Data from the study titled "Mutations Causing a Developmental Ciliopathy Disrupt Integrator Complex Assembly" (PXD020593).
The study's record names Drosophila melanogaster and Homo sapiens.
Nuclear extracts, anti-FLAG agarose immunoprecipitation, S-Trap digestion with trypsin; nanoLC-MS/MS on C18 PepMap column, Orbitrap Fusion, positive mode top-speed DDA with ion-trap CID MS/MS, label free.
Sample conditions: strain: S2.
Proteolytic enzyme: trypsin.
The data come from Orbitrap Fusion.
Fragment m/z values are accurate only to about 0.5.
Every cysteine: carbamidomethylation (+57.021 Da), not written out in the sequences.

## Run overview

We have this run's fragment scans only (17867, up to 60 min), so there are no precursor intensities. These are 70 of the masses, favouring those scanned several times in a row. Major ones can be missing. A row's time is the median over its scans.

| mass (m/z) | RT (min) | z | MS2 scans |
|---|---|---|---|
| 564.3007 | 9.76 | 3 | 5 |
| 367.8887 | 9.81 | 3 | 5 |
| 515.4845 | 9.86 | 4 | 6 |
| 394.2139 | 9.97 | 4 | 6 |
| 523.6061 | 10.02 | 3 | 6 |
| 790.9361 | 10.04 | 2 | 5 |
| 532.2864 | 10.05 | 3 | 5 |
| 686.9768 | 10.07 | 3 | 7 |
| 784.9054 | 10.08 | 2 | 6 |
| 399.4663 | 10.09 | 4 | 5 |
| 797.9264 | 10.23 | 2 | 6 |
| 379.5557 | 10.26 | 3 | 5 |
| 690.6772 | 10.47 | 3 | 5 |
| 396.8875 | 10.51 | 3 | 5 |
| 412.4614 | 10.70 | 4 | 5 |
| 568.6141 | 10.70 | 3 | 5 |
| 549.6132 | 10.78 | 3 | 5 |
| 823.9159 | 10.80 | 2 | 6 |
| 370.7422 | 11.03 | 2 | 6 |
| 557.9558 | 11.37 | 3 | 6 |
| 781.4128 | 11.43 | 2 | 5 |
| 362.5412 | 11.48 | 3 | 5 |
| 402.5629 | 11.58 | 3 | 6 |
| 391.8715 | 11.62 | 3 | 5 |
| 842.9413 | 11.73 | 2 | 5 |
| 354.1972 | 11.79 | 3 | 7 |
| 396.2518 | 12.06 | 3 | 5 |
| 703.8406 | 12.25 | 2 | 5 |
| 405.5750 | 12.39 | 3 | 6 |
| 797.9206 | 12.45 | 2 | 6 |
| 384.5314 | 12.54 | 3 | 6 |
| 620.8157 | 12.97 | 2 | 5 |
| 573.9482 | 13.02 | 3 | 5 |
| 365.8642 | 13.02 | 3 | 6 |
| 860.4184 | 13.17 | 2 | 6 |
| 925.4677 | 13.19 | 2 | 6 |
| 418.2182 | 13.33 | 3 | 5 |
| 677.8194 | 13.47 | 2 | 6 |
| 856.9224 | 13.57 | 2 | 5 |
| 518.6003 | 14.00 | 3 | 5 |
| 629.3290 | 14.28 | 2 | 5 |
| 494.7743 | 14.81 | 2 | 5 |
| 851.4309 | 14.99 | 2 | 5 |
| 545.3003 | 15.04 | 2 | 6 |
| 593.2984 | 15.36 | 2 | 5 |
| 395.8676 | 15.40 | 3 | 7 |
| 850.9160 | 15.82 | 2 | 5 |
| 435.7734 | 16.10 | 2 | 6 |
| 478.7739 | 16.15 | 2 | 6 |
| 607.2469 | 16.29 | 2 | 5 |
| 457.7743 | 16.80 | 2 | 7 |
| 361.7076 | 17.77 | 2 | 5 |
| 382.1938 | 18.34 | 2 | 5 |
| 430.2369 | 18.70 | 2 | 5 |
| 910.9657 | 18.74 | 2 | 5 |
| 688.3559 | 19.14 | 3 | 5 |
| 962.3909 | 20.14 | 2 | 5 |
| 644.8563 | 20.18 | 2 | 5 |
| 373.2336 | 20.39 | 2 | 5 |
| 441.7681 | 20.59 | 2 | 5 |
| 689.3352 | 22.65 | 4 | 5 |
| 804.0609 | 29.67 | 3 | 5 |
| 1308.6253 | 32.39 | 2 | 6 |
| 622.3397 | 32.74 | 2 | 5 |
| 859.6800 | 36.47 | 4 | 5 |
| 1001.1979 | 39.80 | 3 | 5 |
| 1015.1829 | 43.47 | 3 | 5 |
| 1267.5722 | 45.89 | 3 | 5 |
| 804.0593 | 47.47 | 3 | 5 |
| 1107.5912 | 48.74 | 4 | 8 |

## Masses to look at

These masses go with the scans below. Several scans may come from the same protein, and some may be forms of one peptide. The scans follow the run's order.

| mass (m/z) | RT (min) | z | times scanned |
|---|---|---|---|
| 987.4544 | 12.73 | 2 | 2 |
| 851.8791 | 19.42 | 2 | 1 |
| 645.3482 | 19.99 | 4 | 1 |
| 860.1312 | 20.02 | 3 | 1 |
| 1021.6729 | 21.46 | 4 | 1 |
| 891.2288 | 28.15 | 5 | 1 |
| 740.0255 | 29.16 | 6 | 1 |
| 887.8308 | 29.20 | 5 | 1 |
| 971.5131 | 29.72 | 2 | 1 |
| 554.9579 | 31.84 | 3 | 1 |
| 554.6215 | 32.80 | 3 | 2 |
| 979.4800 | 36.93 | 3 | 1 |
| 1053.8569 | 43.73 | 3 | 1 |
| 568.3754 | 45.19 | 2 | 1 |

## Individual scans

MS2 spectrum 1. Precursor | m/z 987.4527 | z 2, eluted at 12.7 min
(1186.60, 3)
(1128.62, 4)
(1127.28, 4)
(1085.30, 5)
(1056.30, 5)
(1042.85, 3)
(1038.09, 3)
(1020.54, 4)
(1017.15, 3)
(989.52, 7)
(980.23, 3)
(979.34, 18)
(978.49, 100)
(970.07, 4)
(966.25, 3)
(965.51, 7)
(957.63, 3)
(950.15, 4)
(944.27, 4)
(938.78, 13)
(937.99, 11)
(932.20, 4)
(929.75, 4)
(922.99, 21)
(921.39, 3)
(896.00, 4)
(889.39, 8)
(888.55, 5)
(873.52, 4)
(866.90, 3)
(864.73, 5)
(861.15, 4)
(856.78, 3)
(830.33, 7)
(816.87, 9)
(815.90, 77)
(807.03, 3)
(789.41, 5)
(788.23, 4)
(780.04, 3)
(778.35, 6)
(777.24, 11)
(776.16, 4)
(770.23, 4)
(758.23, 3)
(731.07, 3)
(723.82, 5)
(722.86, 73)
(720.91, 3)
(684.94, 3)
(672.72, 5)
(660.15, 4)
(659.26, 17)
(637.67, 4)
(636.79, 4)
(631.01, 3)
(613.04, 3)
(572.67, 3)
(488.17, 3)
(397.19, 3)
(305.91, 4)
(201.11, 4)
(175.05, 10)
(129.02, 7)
Possible peptides:
1) EVDADTAQAEREPQQMR: 99%
Assigned peaks:
(1186.60, 3) <b11>
(1128.62, 4) <?>
(1127.28, 4) <?>
(1085.30, 5) <?>
(1056.30, 5) <?>
(1042.85, 3) <?>
(1038.09, 3) <?>
(1020.54, 4) <?>
(1017.15, 3) <?>
(989.52, 7) <?>
(980.23, 3) <?>
(979.34, 18) <?>
(978.49, 100) <parent-H2O++>
(970.07, 4) <?>
(966.25, 3) <?>
(965.51, 7) <?>
(957.63, 3) <?>
(950.15, 4) <?>
(944.27, 4) <y7>
(938.78, 13) <?>
(937.99, 11) <?>
(932.20, 4) <?>
(929.75, 4) <?>
(922.99, 21) <y16++>
(921.39, 3) <?>
(896.00, 4) <?>
(889.39, 8) <?>
(888.55, 5) <?>
(873.52, 4) <?>
(866.90, 3) <?>
(864.73, 5) <?>
(861.15, 4) <?>
(856.78, 3) <?>
(830.33, 7) <b8>
(816.87, 9) <?>
(815.90, 77) <y14++>
(807.03, 3) <?>
(789.41, 5) <?>
(788.23, 4) <y6>
(780.04, 3) <?>
(778.35, 6) <?>
(777.24, 11) <?>
(776.16, 4) <?>
(770.23, 4) <y6-H2O>
(758.23, 3) <?>
(731.07, 3) <?>
(723.82, 5) <?>
(722.86, 73) <y12++>
(720.91, 3) <?>
(684.94, 3) <?>
(672.72, 5) <?>
(660.15, 4) <y5 iso1>
(659.26, 17) <y5>
(637.67, 4) <?>
(636.79, 4) <y10++>
(631.01, 3) <?>
(613.04, 3) <?>
(572.67, 3) <?>
(488.17, 3) <?>
(397.19, 3) <b4-H2O>
(305.91, 4) <y2>
(201.11, 4) <a2>
(175.05, 10) <y1>
(129.02, 7) <?>

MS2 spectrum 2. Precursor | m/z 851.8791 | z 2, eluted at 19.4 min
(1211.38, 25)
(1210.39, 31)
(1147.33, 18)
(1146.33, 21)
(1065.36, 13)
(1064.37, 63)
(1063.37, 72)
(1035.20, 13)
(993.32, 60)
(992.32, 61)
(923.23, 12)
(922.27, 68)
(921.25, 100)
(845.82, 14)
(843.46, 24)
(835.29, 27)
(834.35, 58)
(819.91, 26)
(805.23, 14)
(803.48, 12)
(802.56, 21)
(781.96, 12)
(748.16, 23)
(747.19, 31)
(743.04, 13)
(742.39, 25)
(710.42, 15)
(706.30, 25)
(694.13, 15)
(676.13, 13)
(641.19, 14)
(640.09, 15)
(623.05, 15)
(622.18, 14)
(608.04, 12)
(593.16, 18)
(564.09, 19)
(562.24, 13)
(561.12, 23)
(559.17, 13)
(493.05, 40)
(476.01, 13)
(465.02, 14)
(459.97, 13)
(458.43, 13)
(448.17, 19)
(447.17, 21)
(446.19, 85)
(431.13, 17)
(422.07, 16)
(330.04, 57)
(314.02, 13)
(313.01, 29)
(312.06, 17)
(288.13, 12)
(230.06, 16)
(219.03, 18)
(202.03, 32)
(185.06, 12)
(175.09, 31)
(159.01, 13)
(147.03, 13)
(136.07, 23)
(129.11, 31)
Possible peptides:
1) SNQYM[Oxidation]AASSWDGTLR: 99%
Assigned peaks:
(1211.38, 25) <y11 iso1>
(1210.39, 31) <y11>
(1147.33, 18) <?>
(1146.33, 21) <?>
(1065.36, 13) <?>
(1064.37, 63) <?>
(1063.37, 72) <y10>
(1035.20, 13) <?>
(993.32, 60) <?>
(992.32, 61) <y9>
(923.23, 12) <?>
(922.27, 68) <y8 iso1>
(921.25, 100) <y8>
(845.82, 14) <?>
(843.46, 24) <?>
(835.29, 27) <y7 iso1>
(834.35, 58) <y7>
(819.91, 26) <?>
(805.23, 14) <?>
(803.48, 12) <?>
(802.56, 21) <?>
(781.96, 12) <?>
(748.16, 23) <?>
(747.19, 31) <y6>
(743.04, 13) <?>
(742.39, 25) <?>
(710.42, 15) <?>
(706.30, 25) <?>
(694.13, 15) <b6-NH3>
(676.13, 13) <?>
(641.19, 14) <?>
(640.09, 15) <b5>
(623.05, 15) <b5-NH3>
(622.18, 14) <b5-H2O>
(608.04, 12) <?>
(593.16, 18) <?>
(564.09, 19) <?>
(562.24, 13) <?>
(561.12, 23) <y5>
(559.17, 13) <?>
(493.05, 40) <b4>
(476.01, 13) <b4-NH3>
(465.02, 14) <a4>
(459.97, 13) <?>
(458.43, 13) <?>
(448.17, 19) <?>
(447.17, 21) <y4 iso1>
(446.19, 85) <y4>
(431.13, 17) <?>
(422.07, 16) <?>
(330.04, 57) <b3>
(314.02, 13) <?>
(313.01, 29) <b3-NH3>
(312.06, 17) <b3-H2O>
(288.13, 12) <y2>
(230.06, 16) <?>
(219.03, 18) <?>
(202.03, 32) <b2>
(185.06, 12) <?>
(175.09, 31) <y1>
(159.01, 13) <imm W>
(147.03, 13) <?>
(136.07, 23) <imm Y>
(129.11, 31) <?>

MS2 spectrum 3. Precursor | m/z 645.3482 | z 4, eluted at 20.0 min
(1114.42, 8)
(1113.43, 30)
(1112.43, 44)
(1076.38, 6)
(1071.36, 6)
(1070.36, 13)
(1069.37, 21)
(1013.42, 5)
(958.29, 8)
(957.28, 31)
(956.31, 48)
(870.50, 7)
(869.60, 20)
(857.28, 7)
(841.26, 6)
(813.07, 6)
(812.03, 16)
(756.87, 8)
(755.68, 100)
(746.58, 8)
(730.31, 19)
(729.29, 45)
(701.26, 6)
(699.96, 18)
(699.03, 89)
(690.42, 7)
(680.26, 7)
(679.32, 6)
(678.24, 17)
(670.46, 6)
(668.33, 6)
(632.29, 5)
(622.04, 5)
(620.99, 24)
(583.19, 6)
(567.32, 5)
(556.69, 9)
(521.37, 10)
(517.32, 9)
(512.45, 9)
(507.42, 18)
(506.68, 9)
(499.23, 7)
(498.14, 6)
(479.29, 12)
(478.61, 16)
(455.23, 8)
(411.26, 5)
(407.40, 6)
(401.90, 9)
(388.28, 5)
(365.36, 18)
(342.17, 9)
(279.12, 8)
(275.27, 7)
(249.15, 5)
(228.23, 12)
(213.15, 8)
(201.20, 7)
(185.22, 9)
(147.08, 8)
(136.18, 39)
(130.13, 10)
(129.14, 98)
Possible peptides:
1) VKETGYYDILGVKPNATPDELKK: 99%
Assigned peaks:
(1114.42, 8) <?>
(1113.43, 30) <y10 iso1>
(1112.43, 44) <y10>
(1076.38, 6) <?>
(1071.36, 6) <?>
(1070.36, 13) <b9 iso1>
(1069.37, 21) <b9>
(1013.42, 5) <?>
(958.29, 8) <?>
(957.28, 31) <b8 iso1>
(956.31, 48) <b8>
(870.50, 7) <?>
(869.60, 20) <y16++>
(857.28, 7) <?>
(841.26, 6) <b7>
(813.07, 6) <?>
(812.03, 16) <y15++>
(756.87, 8) <?>
(755.68, 100) <y14++>
(746.58, 8) <?>
(730.31, 19) <y6 iso1>
(729.29, 45) <y6>
(701.26, 6) <?>
(699.96, 18) <?>
(699.03, 89) <y13++>
(690.42, 7) <?>
(680.26, 7) <?>
(679.32, 6) <b6 iso1>
(678.24, 17) <b6>
(670.46, 6) <y12++>
(668.33, 6) <?>
(632.29, 5) <y5>
(622.04, 5) <?>
(620.99, 24) <y11++>
(583.19, 6) <?>
(567.32, 5) <?>
(556.69, 9) <y10++>
(521.37, 10) <?>
(517.32, 9) <y4>
(512.45, 9) <?>
(507.42, 18) <?>
(506.68, 9) <?>
(499.23, 7) <y4-H2O>
(498.14, 6) <b5-NH3>
(479.29, 12) <?>
(478.61, 16) <b8++>
(455.23, 8) <?>
(411.26, 5) <?>
(407.40, 6) <?>
(401.90, 9) <?>
(388.28, 5) <y3>
(365.36, 18) <y6++>
(342.17, 9) <?>
(279.12, 8) <?>
(275.27, 7) <?>
(249.15, 5) <?>
(228.23, 12) <?>
(213.15, 8) <?>
(201.20, 7) <?>
(185.22, 9) <?>
(147.08, 8) <y1>
(136.18, 39) <imm Y>
(130.13, 10) <?>
(129.14, 98) <?>

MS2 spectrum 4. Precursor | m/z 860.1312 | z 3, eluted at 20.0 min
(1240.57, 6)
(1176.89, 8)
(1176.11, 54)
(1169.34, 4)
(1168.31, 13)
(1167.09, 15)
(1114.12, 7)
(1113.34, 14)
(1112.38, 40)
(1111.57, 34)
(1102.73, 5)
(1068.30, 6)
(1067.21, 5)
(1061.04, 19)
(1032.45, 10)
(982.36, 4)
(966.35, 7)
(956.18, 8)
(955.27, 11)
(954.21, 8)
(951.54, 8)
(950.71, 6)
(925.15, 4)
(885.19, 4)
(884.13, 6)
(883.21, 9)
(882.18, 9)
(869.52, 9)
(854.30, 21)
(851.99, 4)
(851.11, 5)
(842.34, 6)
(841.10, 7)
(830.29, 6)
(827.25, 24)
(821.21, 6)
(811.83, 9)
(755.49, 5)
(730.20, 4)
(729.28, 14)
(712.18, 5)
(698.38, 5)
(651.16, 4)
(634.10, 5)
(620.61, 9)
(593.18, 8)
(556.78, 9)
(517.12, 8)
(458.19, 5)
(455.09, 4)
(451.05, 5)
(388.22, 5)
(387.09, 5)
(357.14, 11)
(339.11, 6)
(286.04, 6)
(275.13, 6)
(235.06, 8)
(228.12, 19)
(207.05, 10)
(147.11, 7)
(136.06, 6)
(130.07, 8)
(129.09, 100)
Same neutral mass as scan 3, in a different charge state and at about the same time. Recurring here: scan 3's y1, y4, y6, y10, y10++, y14++, y15++ and y16++.
Possible peptides:
1) VKETGYYDILGVKPNATPDELKK: 99%
Assigned peaks:
(1240.57, 6) <y11>
(1176.89, 8) <?>
(1176.11, 54) <y21++>
(1169.34, 4) <?>
(1168.31, 13) <?>
(1167.09, 15) <y21-H2O++>
(1114.12, 7) <?>
(1113.34, 14) <y10 iso1>
(1112.38, 40) <y10>
(1111.57, 34) <y20++>
(1102.73, 5) <?>
(1068.30, 6) <?>
(1067.21, 5) <?>
(1061.04, 19) <y19++>
(1032.45, 10) <y18++>
(982.36, 4) <?>
(966.35, 7) <?>
(956.18, 8) <?>
(955.27, 11) <?>
(954.21, 8) <?>
(951.54, 8) <?>
(950.71, 6) <?>
(925.15, 4) <?>
(885.19, 4) <?>
(884.13, 6) <?>
(883.21, 9) <?>
(882.18, 9) <?>
(869.52, 9) <y16++>
(854.30, 21) <parent-H2O+++>
(851.99, 4) <?>
(851.11, 5) <?>
(842.34, 6) <?>
(841.10, 7) <?>
(830.29, 6) <y7>
(827.25, 24) <y22+++>
(821.21, 6) <?>
(811.83, 9) <y15++>
(755.49, 5) <y14++>
(730.20, 4) <y6 iso1>
(729.28, 14) <y6>
(712.18, 5) <?>
(698.38, 5) <?>
(651.16, 4) <?>
(634.10, 5) <?>
(620.61, 9) <b11++ or y11++>
(593.18, 8) <?>
(556.78, 9) <y10++>
(517.12, 8) <y4>
(458.19, 5) <b4>
(455.09, 4) <?>
(451.05, 5) <?>
(388.22, 5) <?>
(387.09, 5) <?>
(357.14, 11) <b3>
(339.11, 6) <b3-H2O>
(286.04, 6) <?>
(275.13, 6) <y2>
(235.06, 8) <?>
(228.12, 19) <b2>
(207.05, 10) <?>
(147.11, 7) <y1>
(136.06, 6) <imm Y>
(130.07, 8) <?>
(129.09, 100) <y1-H2O>

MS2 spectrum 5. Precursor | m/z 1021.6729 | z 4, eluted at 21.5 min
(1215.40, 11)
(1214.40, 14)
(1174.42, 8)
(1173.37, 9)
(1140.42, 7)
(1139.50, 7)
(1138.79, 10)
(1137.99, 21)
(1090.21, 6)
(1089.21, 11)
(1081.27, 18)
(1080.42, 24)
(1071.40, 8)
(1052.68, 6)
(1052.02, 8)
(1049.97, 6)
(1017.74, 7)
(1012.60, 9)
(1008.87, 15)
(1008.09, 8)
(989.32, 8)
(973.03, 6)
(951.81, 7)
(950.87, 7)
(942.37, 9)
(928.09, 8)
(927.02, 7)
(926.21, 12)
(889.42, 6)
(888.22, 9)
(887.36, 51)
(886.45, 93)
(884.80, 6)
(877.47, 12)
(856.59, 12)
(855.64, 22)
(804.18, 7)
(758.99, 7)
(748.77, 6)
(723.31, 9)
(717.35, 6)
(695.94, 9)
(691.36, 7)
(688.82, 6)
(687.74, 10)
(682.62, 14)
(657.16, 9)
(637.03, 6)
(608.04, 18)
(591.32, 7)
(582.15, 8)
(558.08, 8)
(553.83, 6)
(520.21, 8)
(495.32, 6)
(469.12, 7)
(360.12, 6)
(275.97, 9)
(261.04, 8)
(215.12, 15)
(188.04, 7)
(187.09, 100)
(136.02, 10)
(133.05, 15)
Possible peptides:
1) TIPFSHINDDYCDCADGSDEPGTAACPQGQFHCVNK: 99%
Assigned peaks:
(1215.40, 11) <y10 iso1>
(1214.40, 14) <y10>
(1174.42, 8) <?>
(1173.37, 9) <y22++>
(1140.42, 7) <b10>
(1139.50, 7) <?>
(1138.79, 10) <?>
(1137.99, 21) <y21++>
(1090.21, 6) <?>
(1089.21, 11) <?>
(1081.27, 18) <?>
(1080.42, 24) <y20++>
(1071.40, 8) <?>
(1052.68, 6) <?>
(1052.02, 8) <y19++>
(1049.97, 6) <?>
(1017.74, 7) <?>
(1012.60, 9) <?>
(1008.87, 15) <y18++>
(1008.09, 8) <?>
(989.32, 8) <y8>
(973.03, 6) <?>
(951.81, 7) <?>
(950.87, 7) <y17++>
(942.37, 9) <?>
(928.09, 8) <?>
(927.02, 7) <?>
(926.21, 12) <?>
(889.42, 6) <?>
(888.22, 9) <?>
(887.36, 51) <?>
(886.45, 93) <y16++>
(884.80, 6) <?>
(877.47, 12) <?>
(856.59, 12) <?>
(855.64, 22) <?>
(804.18, 7) <?>
(758.99, 7) <?>
(748.77, 6) <?>
(723.31, 9) <y12++ or b12-H2O++>
(717.35, 6) <?>
(695.94, 9) <?>
(691.36, 7) <?>
(688.82, 6) <?>
(687.74, 10) <y11++>
(682.62, 14) <?>
(657.16, 9) <y5>
(637.03, 6) <?>
(608.04, 18) <y10++>
(591.32, 7) <?>
(582.15, 8) <?>
(558.08, 8) <?>
(553.83, 6) <?>
(520.21, 8) <y4>
(495.32, 6) <y8++>
(469.12, 7) <?>
(360.12, 6) <y3>
(275.97, 9) <?>
(261.04, 8) <y2>
(215.12, 15) <b2>
(188.04, 7) <?>
(187.09, 100) <a2>
(136.02, 10) <imm Y>
(133.05, 15) <?>

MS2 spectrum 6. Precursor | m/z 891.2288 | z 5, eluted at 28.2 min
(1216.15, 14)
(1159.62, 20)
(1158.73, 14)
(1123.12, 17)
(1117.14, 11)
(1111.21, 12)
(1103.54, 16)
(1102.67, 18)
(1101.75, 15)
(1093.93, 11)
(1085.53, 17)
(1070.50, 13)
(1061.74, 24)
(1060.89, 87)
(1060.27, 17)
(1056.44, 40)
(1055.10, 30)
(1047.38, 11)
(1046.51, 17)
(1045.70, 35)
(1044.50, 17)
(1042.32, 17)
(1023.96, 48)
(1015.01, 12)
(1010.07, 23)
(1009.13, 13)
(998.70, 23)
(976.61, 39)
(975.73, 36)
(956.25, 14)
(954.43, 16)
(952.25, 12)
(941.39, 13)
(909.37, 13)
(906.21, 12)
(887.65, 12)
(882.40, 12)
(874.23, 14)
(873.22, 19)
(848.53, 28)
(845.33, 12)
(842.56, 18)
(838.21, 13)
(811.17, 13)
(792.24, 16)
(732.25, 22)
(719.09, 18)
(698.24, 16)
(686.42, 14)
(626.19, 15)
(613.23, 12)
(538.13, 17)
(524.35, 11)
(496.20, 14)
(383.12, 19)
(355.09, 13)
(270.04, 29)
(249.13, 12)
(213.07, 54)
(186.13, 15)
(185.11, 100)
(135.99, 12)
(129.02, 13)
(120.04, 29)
Possible peptides:
1) IVFTGEGDHEPESQPGDIIILLDEKEHSTFAHAGQDLM[Oxidation]MK isolated at M+1: 45%
2) IVFTGEGDHEPESQPGDIIILLDEKEHSTFAHAGQDLMM[Oxidation]K isolated at M+1: 45%
Assigned peaks for the first candidate:
(1216.15, 14) <?>
(1159.62, 20) <?>
(1158.73, 14) <?>
(1123.12, 17) <y30+++>
(1117.14, 11) <?>
(1111.21, 12) <?>
(1103.54, 16) <?>
(1102.67, 18) <y19++>
(1101.75, 15) <?>
(1093.93, 11) <?>
(1085.53, 17) <b10>
(1070.50, 13) <?>
(1061.74, 24) <?>
(1060.89, 87) <?>
(1060.27, 17) <?>
(1056.44, 40) <?>
(1055.10, 30) <?>
(1047.38, 11) <?>
(1046.51, 17) <?>
(1045.70, 35) <?>
(1044.50, 17) <?>
(1042.32, 17) <?>
(1023.96, 48) <?>
(1015.01, 12) <?>
(1010.07, 23) <?>
(1009.13, 13) <?>
(998.70, 23) <?>
(976.61, 39) <?>
(975.73, 36) <y26+++>
(956.25, 14) <?>
(954.43, 16) <?>
(952.25, 12) <?>
(941.39, 13) <?>
(909.37, 13) <y8>
(906.21, 12) <?>
(887.65, 12) <parent-H2O^5>
(882.40, 12) <?>
(874.23, 14) <?>
(873.22, 19) <?>
(848.53, 28) <?>
(845.33, 12) <?>
(842.56, 18) <?>
(838.21, 13) <y7>
(811.17, 13) <?>
(792.24, 16) <?>
(732.25, 22) <?>
(719.09, 18) <?>
(698.24, 16) <?>
(686.42, 14) <b7-H2O>
(626.19, 15) <?>
(613.23, 12) <?>
(538.13, 17) <y4>
(524.35, 11) <?>
(496.20, 14) <?>
(383.12, 19) <?>
(355.09, 13) <?>
(270.04, 29) <?>
(249.13, 12) <?>
(213.07, 54) <b2>
(186.13, 15) <?>
(185.11, 100) <a2>
(135.99, 12) <?>
(129.02, 13) <y1-H2O>
(120.04, 29) <imm F>

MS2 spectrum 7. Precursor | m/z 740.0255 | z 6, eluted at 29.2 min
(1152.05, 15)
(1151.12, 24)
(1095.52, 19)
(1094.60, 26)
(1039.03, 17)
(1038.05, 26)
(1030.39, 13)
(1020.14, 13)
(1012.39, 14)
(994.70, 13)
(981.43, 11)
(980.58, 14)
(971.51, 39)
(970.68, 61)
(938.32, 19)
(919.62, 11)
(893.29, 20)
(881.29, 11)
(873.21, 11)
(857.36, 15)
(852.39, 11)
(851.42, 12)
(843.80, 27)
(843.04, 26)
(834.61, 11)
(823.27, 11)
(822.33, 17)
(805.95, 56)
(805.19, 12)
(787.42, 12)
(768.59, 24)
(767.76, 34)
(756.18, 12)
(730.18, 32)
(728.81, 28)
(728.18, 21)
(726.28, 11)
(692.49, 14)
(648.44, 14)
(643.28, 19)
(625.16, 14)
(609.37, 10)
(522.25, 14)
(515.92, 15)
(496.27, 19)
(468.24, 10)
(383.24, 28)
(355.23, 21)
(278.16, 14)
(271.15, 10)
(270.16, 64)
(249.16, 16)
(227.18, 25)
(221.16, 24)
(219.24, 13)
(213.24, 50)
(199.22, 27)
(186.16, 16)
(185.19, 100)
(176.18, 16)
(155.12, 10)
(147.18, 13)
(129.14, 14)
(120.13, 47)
Possible peptides:
1) IVFTGEGDHEPESQPGDIIILLDEKEHSTFAHAGQDLMMK: 99%
Assigned peaks:
(1152.05, 15) <?>
(1151.12, 24) <y20++>
(1095.52, 19) <?>
(1094.60, 26) <y19++>
(1039.03, 17) <?>
(1038.05, 26) <y18++>
(1030.39, 13) <y9>
(1020.14, 13) <?>
(1012.39, 14) <y9-H2O>
(994.70, 13) <?>
(981.43, 11) <?>
(980.58, 14) <y17++>
(971.51, 39) <?>
(970.68, 61) <y26+++>
(938.32, 19) <y25+++ or b9-H2O>
(919.62, 11) <?>
(893.29, 20) <y8>
(881.29, 11) <?>
(873.21, 11) <?>
(857.36, 15) <?>
(852.39, 11) <?>
(851.42, 12) <?>
(843.80, 27) <?>
(843.04, 26) <?>
(834.61, 11) <?>
(823.27, 11) <y7 iso1>
(822.33, 17) <y7>
(805.95, 56) <?>
(805.19, 12) <?>
(787.42, 12) <y14++>
(768.59, 24) <?>
(767.76, 34) <y20+++>
(756.18, 12) <?>
(730.18, 32) <?>
(728.81, 28) <?>
(728.18, 21) <?>
(726.28, 11) <?>
(692.49, 14) <?>
(648.44, 14) <?>
(643.28, 19) <?>
(625.16, 14) <?>
(609.37, 10) <?>
(522.25, 14) <y4>
(515.92, 15) <y9++>
(496.27, 19) <?>
(468.24, 10) <?>
(383.24, 28) <y6++>
(355.23, 21) <?>
(278.16, 14) <y2>
(271.15, 10) <?>
(270.16, 64) <?>
(249.16, 16) <?>
(227.18, 25) <?>
(221.16, 24) <?>
(219.24, 13) <?>
(213.24, 50) <b2>
(199.22, 27) <?>
(186.16, 16) <?>
(185.19, 100) <a2>
(176.18, 16) <?>
(155.12, 10) <?>
(147.18, 13) <y1>
(129.14, 14) <y1-H2O>
(120.13, 47) <imm F>

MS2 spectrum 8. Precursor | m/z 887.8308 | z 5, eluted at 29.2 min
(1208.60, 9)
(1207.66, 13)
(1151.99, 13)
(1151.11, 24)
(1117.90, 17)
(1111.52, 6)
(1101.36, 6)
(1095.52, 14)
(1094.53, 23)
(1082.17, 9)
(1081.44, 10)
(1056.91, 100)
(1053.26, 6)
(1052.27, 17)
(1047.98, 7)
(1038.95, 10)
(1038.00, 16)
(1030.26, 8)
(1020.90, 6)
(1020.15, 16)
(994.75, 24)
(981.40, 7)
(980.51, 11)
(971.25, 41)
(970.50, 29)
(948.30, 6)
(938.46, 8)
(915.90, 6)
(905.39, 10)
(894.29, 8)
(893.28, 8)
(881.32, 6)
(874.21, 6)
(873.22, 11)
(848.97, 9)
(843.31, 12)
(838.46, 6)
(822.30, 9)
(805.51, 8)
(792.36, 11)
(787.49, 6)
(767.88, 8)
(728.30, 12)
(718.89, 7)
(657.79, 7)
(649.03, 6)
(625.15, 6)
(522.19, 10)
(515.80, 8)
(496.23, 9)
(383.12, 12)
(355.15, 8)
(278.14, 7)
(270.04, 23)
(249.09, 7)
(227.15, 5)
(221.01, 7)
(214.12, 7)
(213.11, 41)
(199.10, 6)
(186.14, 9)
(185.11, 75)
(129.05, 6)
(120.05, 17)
Same neutral mass as scan 7, in a different charge state and at about the same time. Shared peaks include that scan's y9++, y14++, y17++, y18++, y19++, y20++, y20+++ and y26+++.
Possible peptides:
1) IVFTGEGDHEPESQPGDIIILLDEKEHSTFAHAGQDLMMK: 99%
Assigned peaks:
(1208.60, 9) <?>
(1207.66, 13) <y21++>
(1151.99, 13) <?>
(1151.11, 24) <y20++>
(1117.90, 17) <y30+++>
(1111.52, 6) <?>
(1101.36, 6) <y10>
(1095.52, 14) <?>
(1094.53, 23) <y19++>
(1082.17, 9) <?>
(1081.44, 10) <?>
(1056.91, 100) <?>
(1053.26, 6) <?>
(1052.27, 17) <?>
(1047.98, 7) <?>
(1038.95, 10) <?>
(1038.00, 16) <y18++>
(1030.26, 8) <?>
(1020.90, 6) <?>
(1020.15, 16) <?>
(994.75, 24) <?>
(981.40, 7) <?>
(980.51, 11) <y17++>
(971.25, 41) <?>
(970.50, 29) <y26+++>
(948.30, 6) <?>
(938.46, 8) <?>
(915.90, 6) <y16++>
(905.39, 10) <?>
(894.29, 8) <?>
(893.28, 8) <y8>
(881.32, 6) <?>
(874.21, 6) <?>
(873.22, 11) <?>
(848.97, 9) <?>
(843.31, 12) <y22+++>
(838.46, 6) <?>
(822.30, 9) <y7>
(805.51, 8) <y21+++ or y7-NH3>
(792.36, 11) <?>
(787.49, 6) <y14++>
(767.88, 8) <y20+++>
(728.30, 12) <?>
(718.89, 7) <y13++>
(657.79, 7) <?>
(649.03, 6) <?>
(625.15, 6) <?>
(522.19, 10) <y4>
(515.80, 8) <y9++>
(496.23, 9) <?>
(383.12, 12) <y6++>
(355.15, 8) <?>
(278.14, 7) <y2>
(270.04, 23) <?>
(249.09, 7) <?>
(227.15, 5) <?>
(221.01, 7) <?>
(214.12, 7) <?>
(213.11, 41) <b2>
(199.10, 6) <?>
(186.14, 9) <?>
(185.11, 75) <a2>
(129.05, 6) <y1-H2O>
(120.05, 17) <imm F>

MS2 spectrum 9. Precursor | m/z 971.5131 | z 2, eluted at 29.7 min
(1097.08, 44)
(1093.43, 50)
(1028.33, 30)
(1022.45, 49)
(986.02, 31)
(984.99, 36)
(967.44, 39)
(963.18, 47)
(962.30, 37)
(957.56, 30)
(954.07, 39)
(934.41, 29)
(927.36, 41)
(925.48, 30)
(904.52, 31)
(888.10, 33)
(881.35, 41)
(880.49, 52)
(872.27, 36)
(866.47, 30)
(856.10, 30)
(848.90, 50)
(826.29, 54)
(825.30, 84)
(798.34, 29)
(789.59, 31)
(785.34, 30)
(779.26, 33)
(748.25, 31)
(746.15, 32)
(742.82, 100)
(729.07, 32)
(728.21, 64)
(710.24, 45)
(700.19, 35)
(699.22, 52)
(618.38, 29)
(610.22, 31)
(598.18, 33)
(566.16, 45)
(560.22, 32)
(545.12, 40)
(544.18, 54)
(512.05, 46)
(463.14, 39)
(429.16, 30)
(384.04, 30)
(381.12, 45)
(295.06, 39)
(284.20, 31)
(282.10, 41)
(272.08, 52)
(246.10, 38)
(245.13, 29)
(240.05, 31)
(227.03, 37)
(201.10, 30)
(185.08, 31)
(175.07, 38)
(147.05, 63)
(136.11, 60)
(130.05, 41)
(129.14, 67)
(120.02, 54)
Possible peptides:
1) EGASLPFFASGVSAVIHPR: 90%
Assigned peaks:
(1097.08, 44) <?>
(1093.43, 50) <y11>
(1028.33, 30) <?>
(1022.45, 49) <y10>
(986.02, 31) <?>
(984.99, 36) <?>
(967.44, 39) <?>
(963.18, 47) <?>
(962.30, 37) <parent-H2O++>
(957.56, 30) <?>
(954.07, 39) <?>
(934.41, 29) <?>
(927.36, 41) <?>
(925.48, 30) <?>
(904.52, 31) <?>
(888.10, 33) <?>
(881.35, 41) <?>
(880.49, 52) <?>
(872.27, 36) <?>
(866.47, 30) <?>
(856.10, 30) <?>
(848.90, 50) <?>
(826.29, 54) <?>
(825.30, 84) <?>
(798.34, 29) <?>
(789.59, 31) <?>
(785.34, 30) <?>
(779.26, 33) <y7>
(748.25, 31) <?>
(746.15, 32) <?>
(742.82, 100) <y14++>
(729.07, 32) <?>
(728.21, 64) <?>
(710.24, 45) <?>
(700.19, 35) <?>
(699.22, 52) <?>
(618.38, 29) <?>
(610.22, 31) <?>
(598.18, 33) <?>
(566.16, 45) <?>
(560.22, 32) <?>
(545.12, 40) <?>
(544.18, 54) <?>
(512.05, 46) <?>
(463.14, 39) <?>
(429.16, 30) <?>
(384.04, 30) <?>
(381.12, 45) <?>
(295.06, 39) <?>
(284.20, 31) <?>
(282.10, 41) <?>
(272.08, 52) <y2>
(246.10, 38) <?>
(245.13, 29) <?>
(240.05, 31) <b3-H2O>
(227.03, 37) <?>
(201.10, 30) <?>
(185.08, 31) <?>
(175.07, 38) <y1>
(147.05, 63) <?>
(136.11, 60) <?>
(130.05, 41) <?>
(129.14, 67) <?>
(120.02, 54) <imm F>

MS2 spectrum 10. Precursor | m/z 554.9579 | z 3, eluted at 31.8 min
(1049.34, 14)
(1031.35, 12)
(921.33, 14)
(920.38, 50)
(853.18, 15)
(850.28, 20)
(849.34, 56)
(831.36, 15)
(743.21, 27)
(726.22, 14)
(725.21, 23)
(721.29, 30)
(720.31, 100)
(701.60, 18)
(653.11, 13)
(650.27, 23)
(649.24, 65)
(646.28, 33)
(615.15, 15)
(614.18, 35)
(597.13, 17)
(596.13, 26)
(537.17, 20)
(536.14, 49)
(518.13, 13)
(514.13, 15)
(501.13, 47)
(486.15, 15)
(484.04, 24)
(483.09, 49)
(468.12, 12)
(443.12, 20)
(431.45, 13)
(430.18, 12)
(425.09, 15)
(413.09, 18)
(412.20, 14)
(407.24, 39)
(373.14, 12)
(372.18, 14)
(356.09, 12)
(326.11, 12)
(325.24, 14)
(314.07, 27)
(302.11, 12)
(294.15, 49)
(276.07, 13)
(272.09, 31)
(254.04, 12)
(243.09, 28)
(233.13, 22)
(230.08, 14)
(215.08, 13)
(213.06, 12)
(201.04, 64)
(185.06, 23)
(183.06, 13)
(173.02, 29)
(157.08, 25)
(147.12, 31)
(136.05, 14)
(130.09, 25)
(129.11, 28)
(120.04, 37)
Possible peptides:
1) QTAEALEAEAIEIFK: 99%
Assigned peaks:
(1049.34, 14) <y9>
(1031.35, 12) <?>
(921.33, 14) <y8 iso1>
(920.38, 50) <y8>
(853.18, 15) <?>
(850.28, 20) <y7 iso1>
(849.34, 56) <y7>
(831.36, 15) <y7-H2O>
(743.21, 27) <b7>
(726.22, 14) <b7-H2O iso1>
(725.21, 23) <b7-H2O>
(721.29, 30) <y6 iso1>
(720.31, 100) <y6>
(701.60, 18) <?>
(653.11, 13) <?>
(650.27, 23) <y5 iso1>
(649.24, 65) <y5>
(646.28, 33) <?>
(615.15, 15) <b6 iso1>
(614.18, 35) <b6>
(597.13, 17) <?>
(596.13, 26) <?>
(537.17, 20) <y4 iso1>
(536.14, 49) <y4>
(518.13, 13) <?>
(514.13, 15) <?>
(501.13, 47) <b5>
(486.15, 15) <?>
(484.04, 24) <?>
(483.09, 49) <b5-H2O>
(468.12, 12) <?>
(443.12, 20) <?>
(431.45, 13) <?>
(430.18, 12) <b4>
(425.09, 15) <y7++>
(413.09, 18) <b4-NH3>
(412.20, 14) <?>
(407.24, 39) <y3>
(373.14, 12) <?>
(372.18, 14) <b7++>
(356.09, 12) <?>
(326.11, 12) <?>
(325.24, 14) <y5++>
(314.07, 27) <?>
(302.11, 12) <?>
(294.15, 49) <y2>
(276.07, 13) <y2-H2O>
(272.09, 31) <?>
(254.04, 12) <?>
(243.09, 28) <?>
(233.13, 22) <?>
(230.08, 14) <b2>
(215.08, 13) <?>
(213.06, 12) <?>
(201.04, 64) <?>
(185.06, 23) <?>
(183.06, 13) <?>
(173.02, 29) <?>
(157.08, 25) <?>
(147.12, 31) <y1>
(136.05, 14) <?>
(130.09, 25) <?>
(129.11, 28) <?>
(120.04, 37) <imm F>

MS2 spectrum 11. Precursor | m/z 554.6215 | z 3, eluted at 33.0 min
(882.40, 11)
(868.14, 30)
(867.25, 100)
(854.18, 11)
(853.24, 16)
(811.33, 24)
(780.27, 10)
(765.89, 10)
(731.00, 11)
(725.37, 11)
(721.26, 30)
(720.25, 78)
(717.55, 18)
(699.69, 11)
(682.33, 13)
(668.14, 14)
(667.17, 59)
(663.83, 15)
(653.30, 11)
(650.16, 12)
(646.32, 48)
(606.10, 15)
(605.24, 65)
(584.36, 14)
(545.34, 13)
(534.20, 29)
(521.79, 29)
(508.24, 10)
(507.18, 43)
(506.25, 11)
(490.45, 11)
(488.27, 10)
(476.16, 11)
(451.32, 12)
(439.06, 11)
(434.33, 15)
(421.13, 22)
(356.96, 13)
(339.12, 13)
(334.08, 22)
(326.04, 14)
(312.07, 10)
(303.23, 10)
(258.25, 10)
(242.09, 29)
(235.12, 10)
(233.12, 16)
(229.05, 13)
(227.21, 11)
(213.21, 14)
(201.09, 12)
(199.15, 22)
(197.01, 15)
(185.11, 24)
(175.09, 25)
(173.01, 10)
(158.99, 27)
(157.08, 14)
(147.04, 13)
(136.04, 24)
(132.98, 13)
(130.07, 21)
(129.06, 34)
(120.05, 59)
Possible peptides:
1) MPLQLVEALCGFQR: 98%
Assigned peaks:
(882.40, 11) <b8>
(868.14, 30) <?>
(867.25, 100) <?>
(854.18, 11) <?>
(853.24, 16) <?>
(811.33, 24) <b7>
(780.27, 10) <y6>
(765.89, 10) <y13++>
(731.00, 11) <?>
(725.37, 11) <?>
(721.26, 30) <?>
(720.25, 78) <?>
(717.55, 18) <y12++>
(699.69, 11) <?>
(682.33, 13) <b6>
(668.14, 14) <y5 iso1>
(667.17, 59) <y5>
(663.83, 15) <?>
(653.30, 11) <?>
(650.16, 12) <y5-NH3>
(646.32, 48) <?>
(606.10, 15) <?>
(605.24, 65) <?>
(584.36, 14) <?>
(545.34, 13) <?>
(534.20, 29) <?>
(521.79, 29) <?>
(508.24, 10) <y4 iso1>
(507.18, 43) <y4>
(506.25, 11) <?>
(490.45, 11) <?>
(488.27, 10) <?>
(476.16, 11) <?>
(451.32, 12) <?>
(439.06, 11) <?>
(434.33, 15) <?>
(421.13, 22) <?>
(356.96, 13) <?>
(339.12, 13) <?>
(334.08, 22) <?>
(326.04, 14) <?>
(312.07, 10) <?>
(303.23, 10) <y2>
(258.25, 10) <?>
(242.09, 29) <?>
(235.12, 10) <?>
(233.12, 16) <?>
(229.05, 13) <b2>
(227.21, 11) <?>
(213.21, 14) <?>
(201.09, 12) <a2>
(199.15, 22) <?>
(197.01, 15) <?>
(185.11, 24) <?>
(175.09, 25) <y1>
(173.01, 10) <?>
(158.99, 27) <?>
(157.08, 14) <y1-H2O>
(147.04, 13) <?>
(136.04, 24) <?>
(132.98, 13) <?>
(130.07, 21) <?>
(129.06, 34) <?>
(120.05, 59) <imm F>

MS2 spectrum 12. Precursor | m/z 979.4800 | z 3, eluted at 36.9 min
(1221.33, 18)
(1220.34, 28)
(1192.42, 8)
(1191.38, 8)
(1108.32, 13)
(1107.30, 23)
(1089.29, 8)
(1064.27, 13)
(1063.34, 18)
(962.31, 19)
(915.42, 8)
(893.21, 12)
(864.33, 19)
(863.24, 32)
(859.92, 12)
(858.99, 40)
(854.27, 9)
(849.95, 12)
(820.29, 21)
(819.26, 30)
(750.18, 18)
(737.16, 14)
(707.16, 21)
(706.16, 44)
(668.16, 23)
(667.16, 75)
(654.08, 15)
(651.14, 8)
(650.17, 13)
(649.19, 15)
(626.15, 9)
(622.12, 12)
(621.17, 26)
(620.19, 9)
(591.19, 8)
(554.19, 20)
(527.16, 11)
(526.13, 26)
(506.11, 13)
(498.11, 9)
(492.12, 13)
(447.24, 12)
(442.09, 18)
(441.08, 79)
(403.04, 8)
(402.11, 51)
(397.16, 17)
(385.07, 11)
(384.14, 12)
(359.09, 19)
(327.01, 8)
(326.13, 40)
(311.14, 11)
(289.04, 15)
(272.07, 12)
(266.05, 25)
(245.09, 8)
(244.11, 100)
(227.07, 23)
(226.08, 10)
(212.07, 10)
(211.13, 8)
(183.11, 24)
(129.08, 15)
Possible peptides:
1) QCLPPAPEVDIPIDAEQTVLEDFDPK: 99%
Assigned peaks:
(1221.33, 18) <b11 iso1>
(1220.34, 28) <b11>
(1192.42, 8) <a11>
(1191.38, 8) <y10>
(1108.32, 13) <b10 iso1>
(1107.30, 23) <b10>
(1089.29, 8) <b10-H2O>
(1064.27, 13) <y9 iso1>
(1063.34, 18) <y9>
(962.31, 19) <y8>
(915.42, 8) <y16++>
(893.21, 12) <b8>
(864.33, 19) <y7 iso1>
(863.24, 32) <y7>
(859.92, 12) <?>
(858.99, 40) <y15++>
(854.27, 9) <?>
(849.95, 12) <y15-H2O++>
(820.29, 21) <?>
(819.26, 30) <?>
(750.18, 18) <y6>
(737.16, 14) <?>
(707.16, 21) <?>
(706.16, 44) <?>
(668.16, 23) <b6 iso1>
(667.16, 75) <b6>
(654.08, 15) <?>
(651.14, 8) <?>
(650.17, 13) <?>
(649.19, 15) <b6-H2O>
(626.15, 9) <?>
(622.12, 12) <y5 iso1>
(621.17, 26) <y5>
(620.19, 9) <?>
(591.19, 8) <?>
(554.19, 20) <?>
(527.16, 11) <?>
(526.13, 26) <?>
(506.11, 13) <y4>
(498.11, 9) <?>
(492.12, 13) <?>
(447.24, 12) <?>
(442.09, 18) <?>
(441.08, 79) <?>
(403.04, 8) <b3 iso1>
(402.11, 51) <b3>
(397.16, 17) <?>
(385.07, 11) <?>
(384.14, 12) <?>
(359.09, 19) <y3>
(327.01, 8) <?>
(326.13, 40) <?>
(311.14, 11) <y5++>
(289.04, 15) <b2>
(272.07, 12) <?>
(266.05, 25) <?>
(245.09, 8) <?>
(244.11, 100) <y2>
(227.07, 23) <?>
(226.08, 10) <?>
(212.07, 10) <?>
(211.13, 8) <?>
(183.11, 24) <?>
(129.08, 15) <?>

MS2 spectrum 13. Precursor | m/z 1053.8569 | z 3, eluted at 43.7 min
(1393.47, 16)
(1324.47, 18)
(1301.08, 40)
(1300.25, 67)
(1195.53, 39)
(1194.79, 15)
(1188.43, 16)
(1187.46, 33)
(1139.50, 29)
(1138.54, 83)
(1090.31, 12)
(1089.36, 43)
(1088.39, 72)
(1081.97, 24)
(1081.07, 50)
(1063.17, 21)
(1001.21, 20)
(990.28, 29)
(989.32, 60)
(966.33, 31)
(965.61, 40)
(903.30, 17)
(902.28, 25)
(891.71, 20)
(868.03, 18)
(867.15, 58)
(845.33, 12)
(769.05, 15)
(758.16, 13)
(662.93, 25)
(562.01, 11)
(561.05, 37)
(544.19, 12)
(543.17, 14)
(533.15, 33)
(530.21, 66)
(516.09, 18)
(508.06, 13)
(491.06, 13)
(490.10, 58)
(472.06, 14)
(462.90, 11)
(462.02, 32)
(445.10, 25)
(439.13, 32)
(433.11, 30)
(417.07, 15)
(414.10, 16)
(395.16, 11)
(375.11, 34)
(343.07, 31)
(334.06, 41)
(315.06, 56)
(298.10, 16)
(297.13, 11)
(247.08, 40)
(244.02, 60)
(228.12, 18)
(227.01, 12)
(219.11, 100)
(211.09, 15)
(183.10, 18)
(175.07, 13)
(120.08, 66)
Possible peptides:
1) FVQDAPLLDCAFMDIVHVVSGSLDNQLR: 99%
Assigned peaks:
(1393.47, 16) <y25++>
(1324.47, 18) <y12>
(1301.08, 40) <?>
(1300.25, 67) <y23++>
(1195.53, 39) <y21++>
(1194.79, 15) <?>
(1188.43, 16) <y11 iso1>
(1187.46, 33) <y11>
(1139.50, 29) <?>
(1138.54, 83) <y20++>
(1090.31, 12) <?>
(1089.36, 43) <y10 iso1>
(1088.39, 72) <y10>
(1081.97, 24) <?>
(1081.07, 50) <y19++>
(1063.17, 21) <?>
(1001.21, 20) <y18++>
(990.28, 29) <y9 iso1>
(989.32, 60) <y9>
(966.33, 31) <?>
(965.61, 40) <y17++>
(903.30, 17) <y8 iso1>
(902.28, 25) <y8>
(891.71, 20) <y16++>
(868.03, 18) <?>
(867.15, 58) <y23+++>
(845.33, 12) <y7>
(769.05, 15) <y14++>
(758.16, 13) <y6>
(662.93, 25) <y12++>
(562.01, 11) <b5 iso1>
(561.05, 37) <b5>
(544.19, 12) <?>
(543.17, 14) <b5-H2O>
(533.15, 33) <?>
(530.21, 66) <y4>
(516.09, 18) <?>
(508.06, 13) <?>
(491.06, 13) <b4 iso1>
(490.10, 58) <b4>
(472.06, 14) <b4-H2O>
(462.90, 11) <?>
(462.02, 32) <?>
(445.10, 25) <?>
(439.13, 32) <?>
(433.11, 30) <?>
(417.07, 15) <?>
(414.10, 16) <?>
(395.16, 11) <?>
(375.11, 34) <b3>
(343.07, 31) <?>
(334.06, 41) <?>
(315.06, 56) <?>
(298.10, 16) <?>
(297.13, 11) <?>
(247.08, 40) <b2>
(244.02, 60) <?>
(228.12, 18) <?>
(227.01, 12) <?>
(219.11, 100) <a2>
(211.09, 15) <?>
(183.10, 18) <?>
(175.07, 13) <y1>
(120.08, 66) <imm F>

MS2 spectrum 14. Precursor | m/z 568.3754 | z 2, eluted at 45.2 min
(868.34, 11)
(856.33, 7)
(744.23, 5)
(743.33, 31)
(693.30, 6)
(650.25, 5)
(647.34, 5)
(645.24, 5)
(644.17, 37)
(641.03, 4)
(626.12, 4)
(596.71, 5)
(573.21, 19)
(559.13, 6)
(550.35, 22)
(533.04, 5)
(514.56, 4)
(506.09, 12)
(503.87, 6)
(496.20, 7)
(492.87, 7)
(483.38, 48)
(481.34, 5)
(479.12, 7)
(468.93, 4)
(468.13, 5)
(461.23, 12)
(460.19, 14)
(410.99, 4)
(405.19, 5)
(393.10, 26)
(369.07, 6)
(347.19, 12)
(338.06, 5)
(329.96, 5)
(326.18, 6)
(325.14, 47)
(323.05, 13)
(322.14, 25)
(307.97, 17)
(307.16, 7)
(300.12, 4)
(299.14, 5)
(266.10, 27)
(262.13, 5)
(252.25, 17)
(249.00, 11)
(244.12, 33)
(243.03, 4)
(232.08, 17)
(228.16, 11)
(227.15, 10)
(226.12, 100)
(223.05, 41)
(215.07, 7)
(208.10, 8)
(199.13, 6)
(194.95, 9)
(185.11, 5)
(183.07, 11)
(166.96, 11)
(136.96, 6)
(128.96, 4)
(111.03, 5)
Possible peptides: none found

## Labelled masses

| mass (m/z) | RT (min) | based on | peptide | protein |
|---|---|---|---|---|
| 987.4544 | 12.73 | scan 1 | EVDADTAQAEREPQQMR | GCS2beta |
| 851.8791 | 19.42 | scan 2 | SNQYM[Oxidation]AASSWDGTLR | Bub3 |
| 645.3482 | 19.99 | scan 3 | VKETGYYDILGVKPNATPDELKK | Droj2 |
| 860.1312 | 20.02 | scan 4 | VKETGYYDILGVKPNATPDELKK | Droj2 |
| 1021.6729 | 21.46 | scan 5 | TIPFSHINDDYCDCADGSDEPGTAACPQGQFHCVNK | GCS2beta |
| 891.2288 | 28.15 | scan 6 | IVFTGEGDHEPESQPGDIIILLDEKEHSTFAHAGQDLM[Oxidation]MK isolated at M+1 (site uncertain) | Droj2 |
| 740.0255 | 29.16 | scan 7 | IVFTGEGDHEPESQPGDIIILLDEKEHSTFAHAGQDLMMK | Droj2 |
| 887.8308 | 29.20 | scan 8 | IVFTGEGDHEPESQPGDIIILLDEKEHSTFAHAGQDLMMK | Droj2 |
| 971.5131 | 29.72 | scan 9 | EGASLPFFASGVSAVIHPR | Coprox |
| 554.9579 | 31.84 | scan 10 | QTAEALEAEAIEIFK | GCS2beta |
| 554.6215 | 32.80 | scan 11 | MPLQLVEALCGFQR | Droj2 |
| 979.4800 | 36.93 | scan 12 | QCLPPAPEVDIPIDAEQTVLEDFDPK | Droj2 |
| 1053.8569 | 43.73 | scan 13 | FVQDAPLLDCAFMDIVHVVSGSLDNQLR | Bub3 |
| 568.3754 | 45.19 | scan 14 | unknown | - |

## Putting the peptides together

- Scans 1, 5 and 10: 3 peptides of Glucosidase 2 subunit beta (GCS2beta, Q9VJD1). These scans cover residues 60-95, 195-209 and 214-230 of its 548 residues.
- Scans 2 and 13: 2 peptides of Mitotic checkpoint protein BUB3 (Bub3, Q9XYF7). These scans cover residues 25-39 and 52-79 of its 326 residues.
- Scans 3, 4, 6, 7, 8, 11 and 12: 4 peptides of DnaJ-like-2, isoform A (Droj2, Q9VFV9). These scans cover residues 2-24, 228-281 and 348-373 of its 403 residues.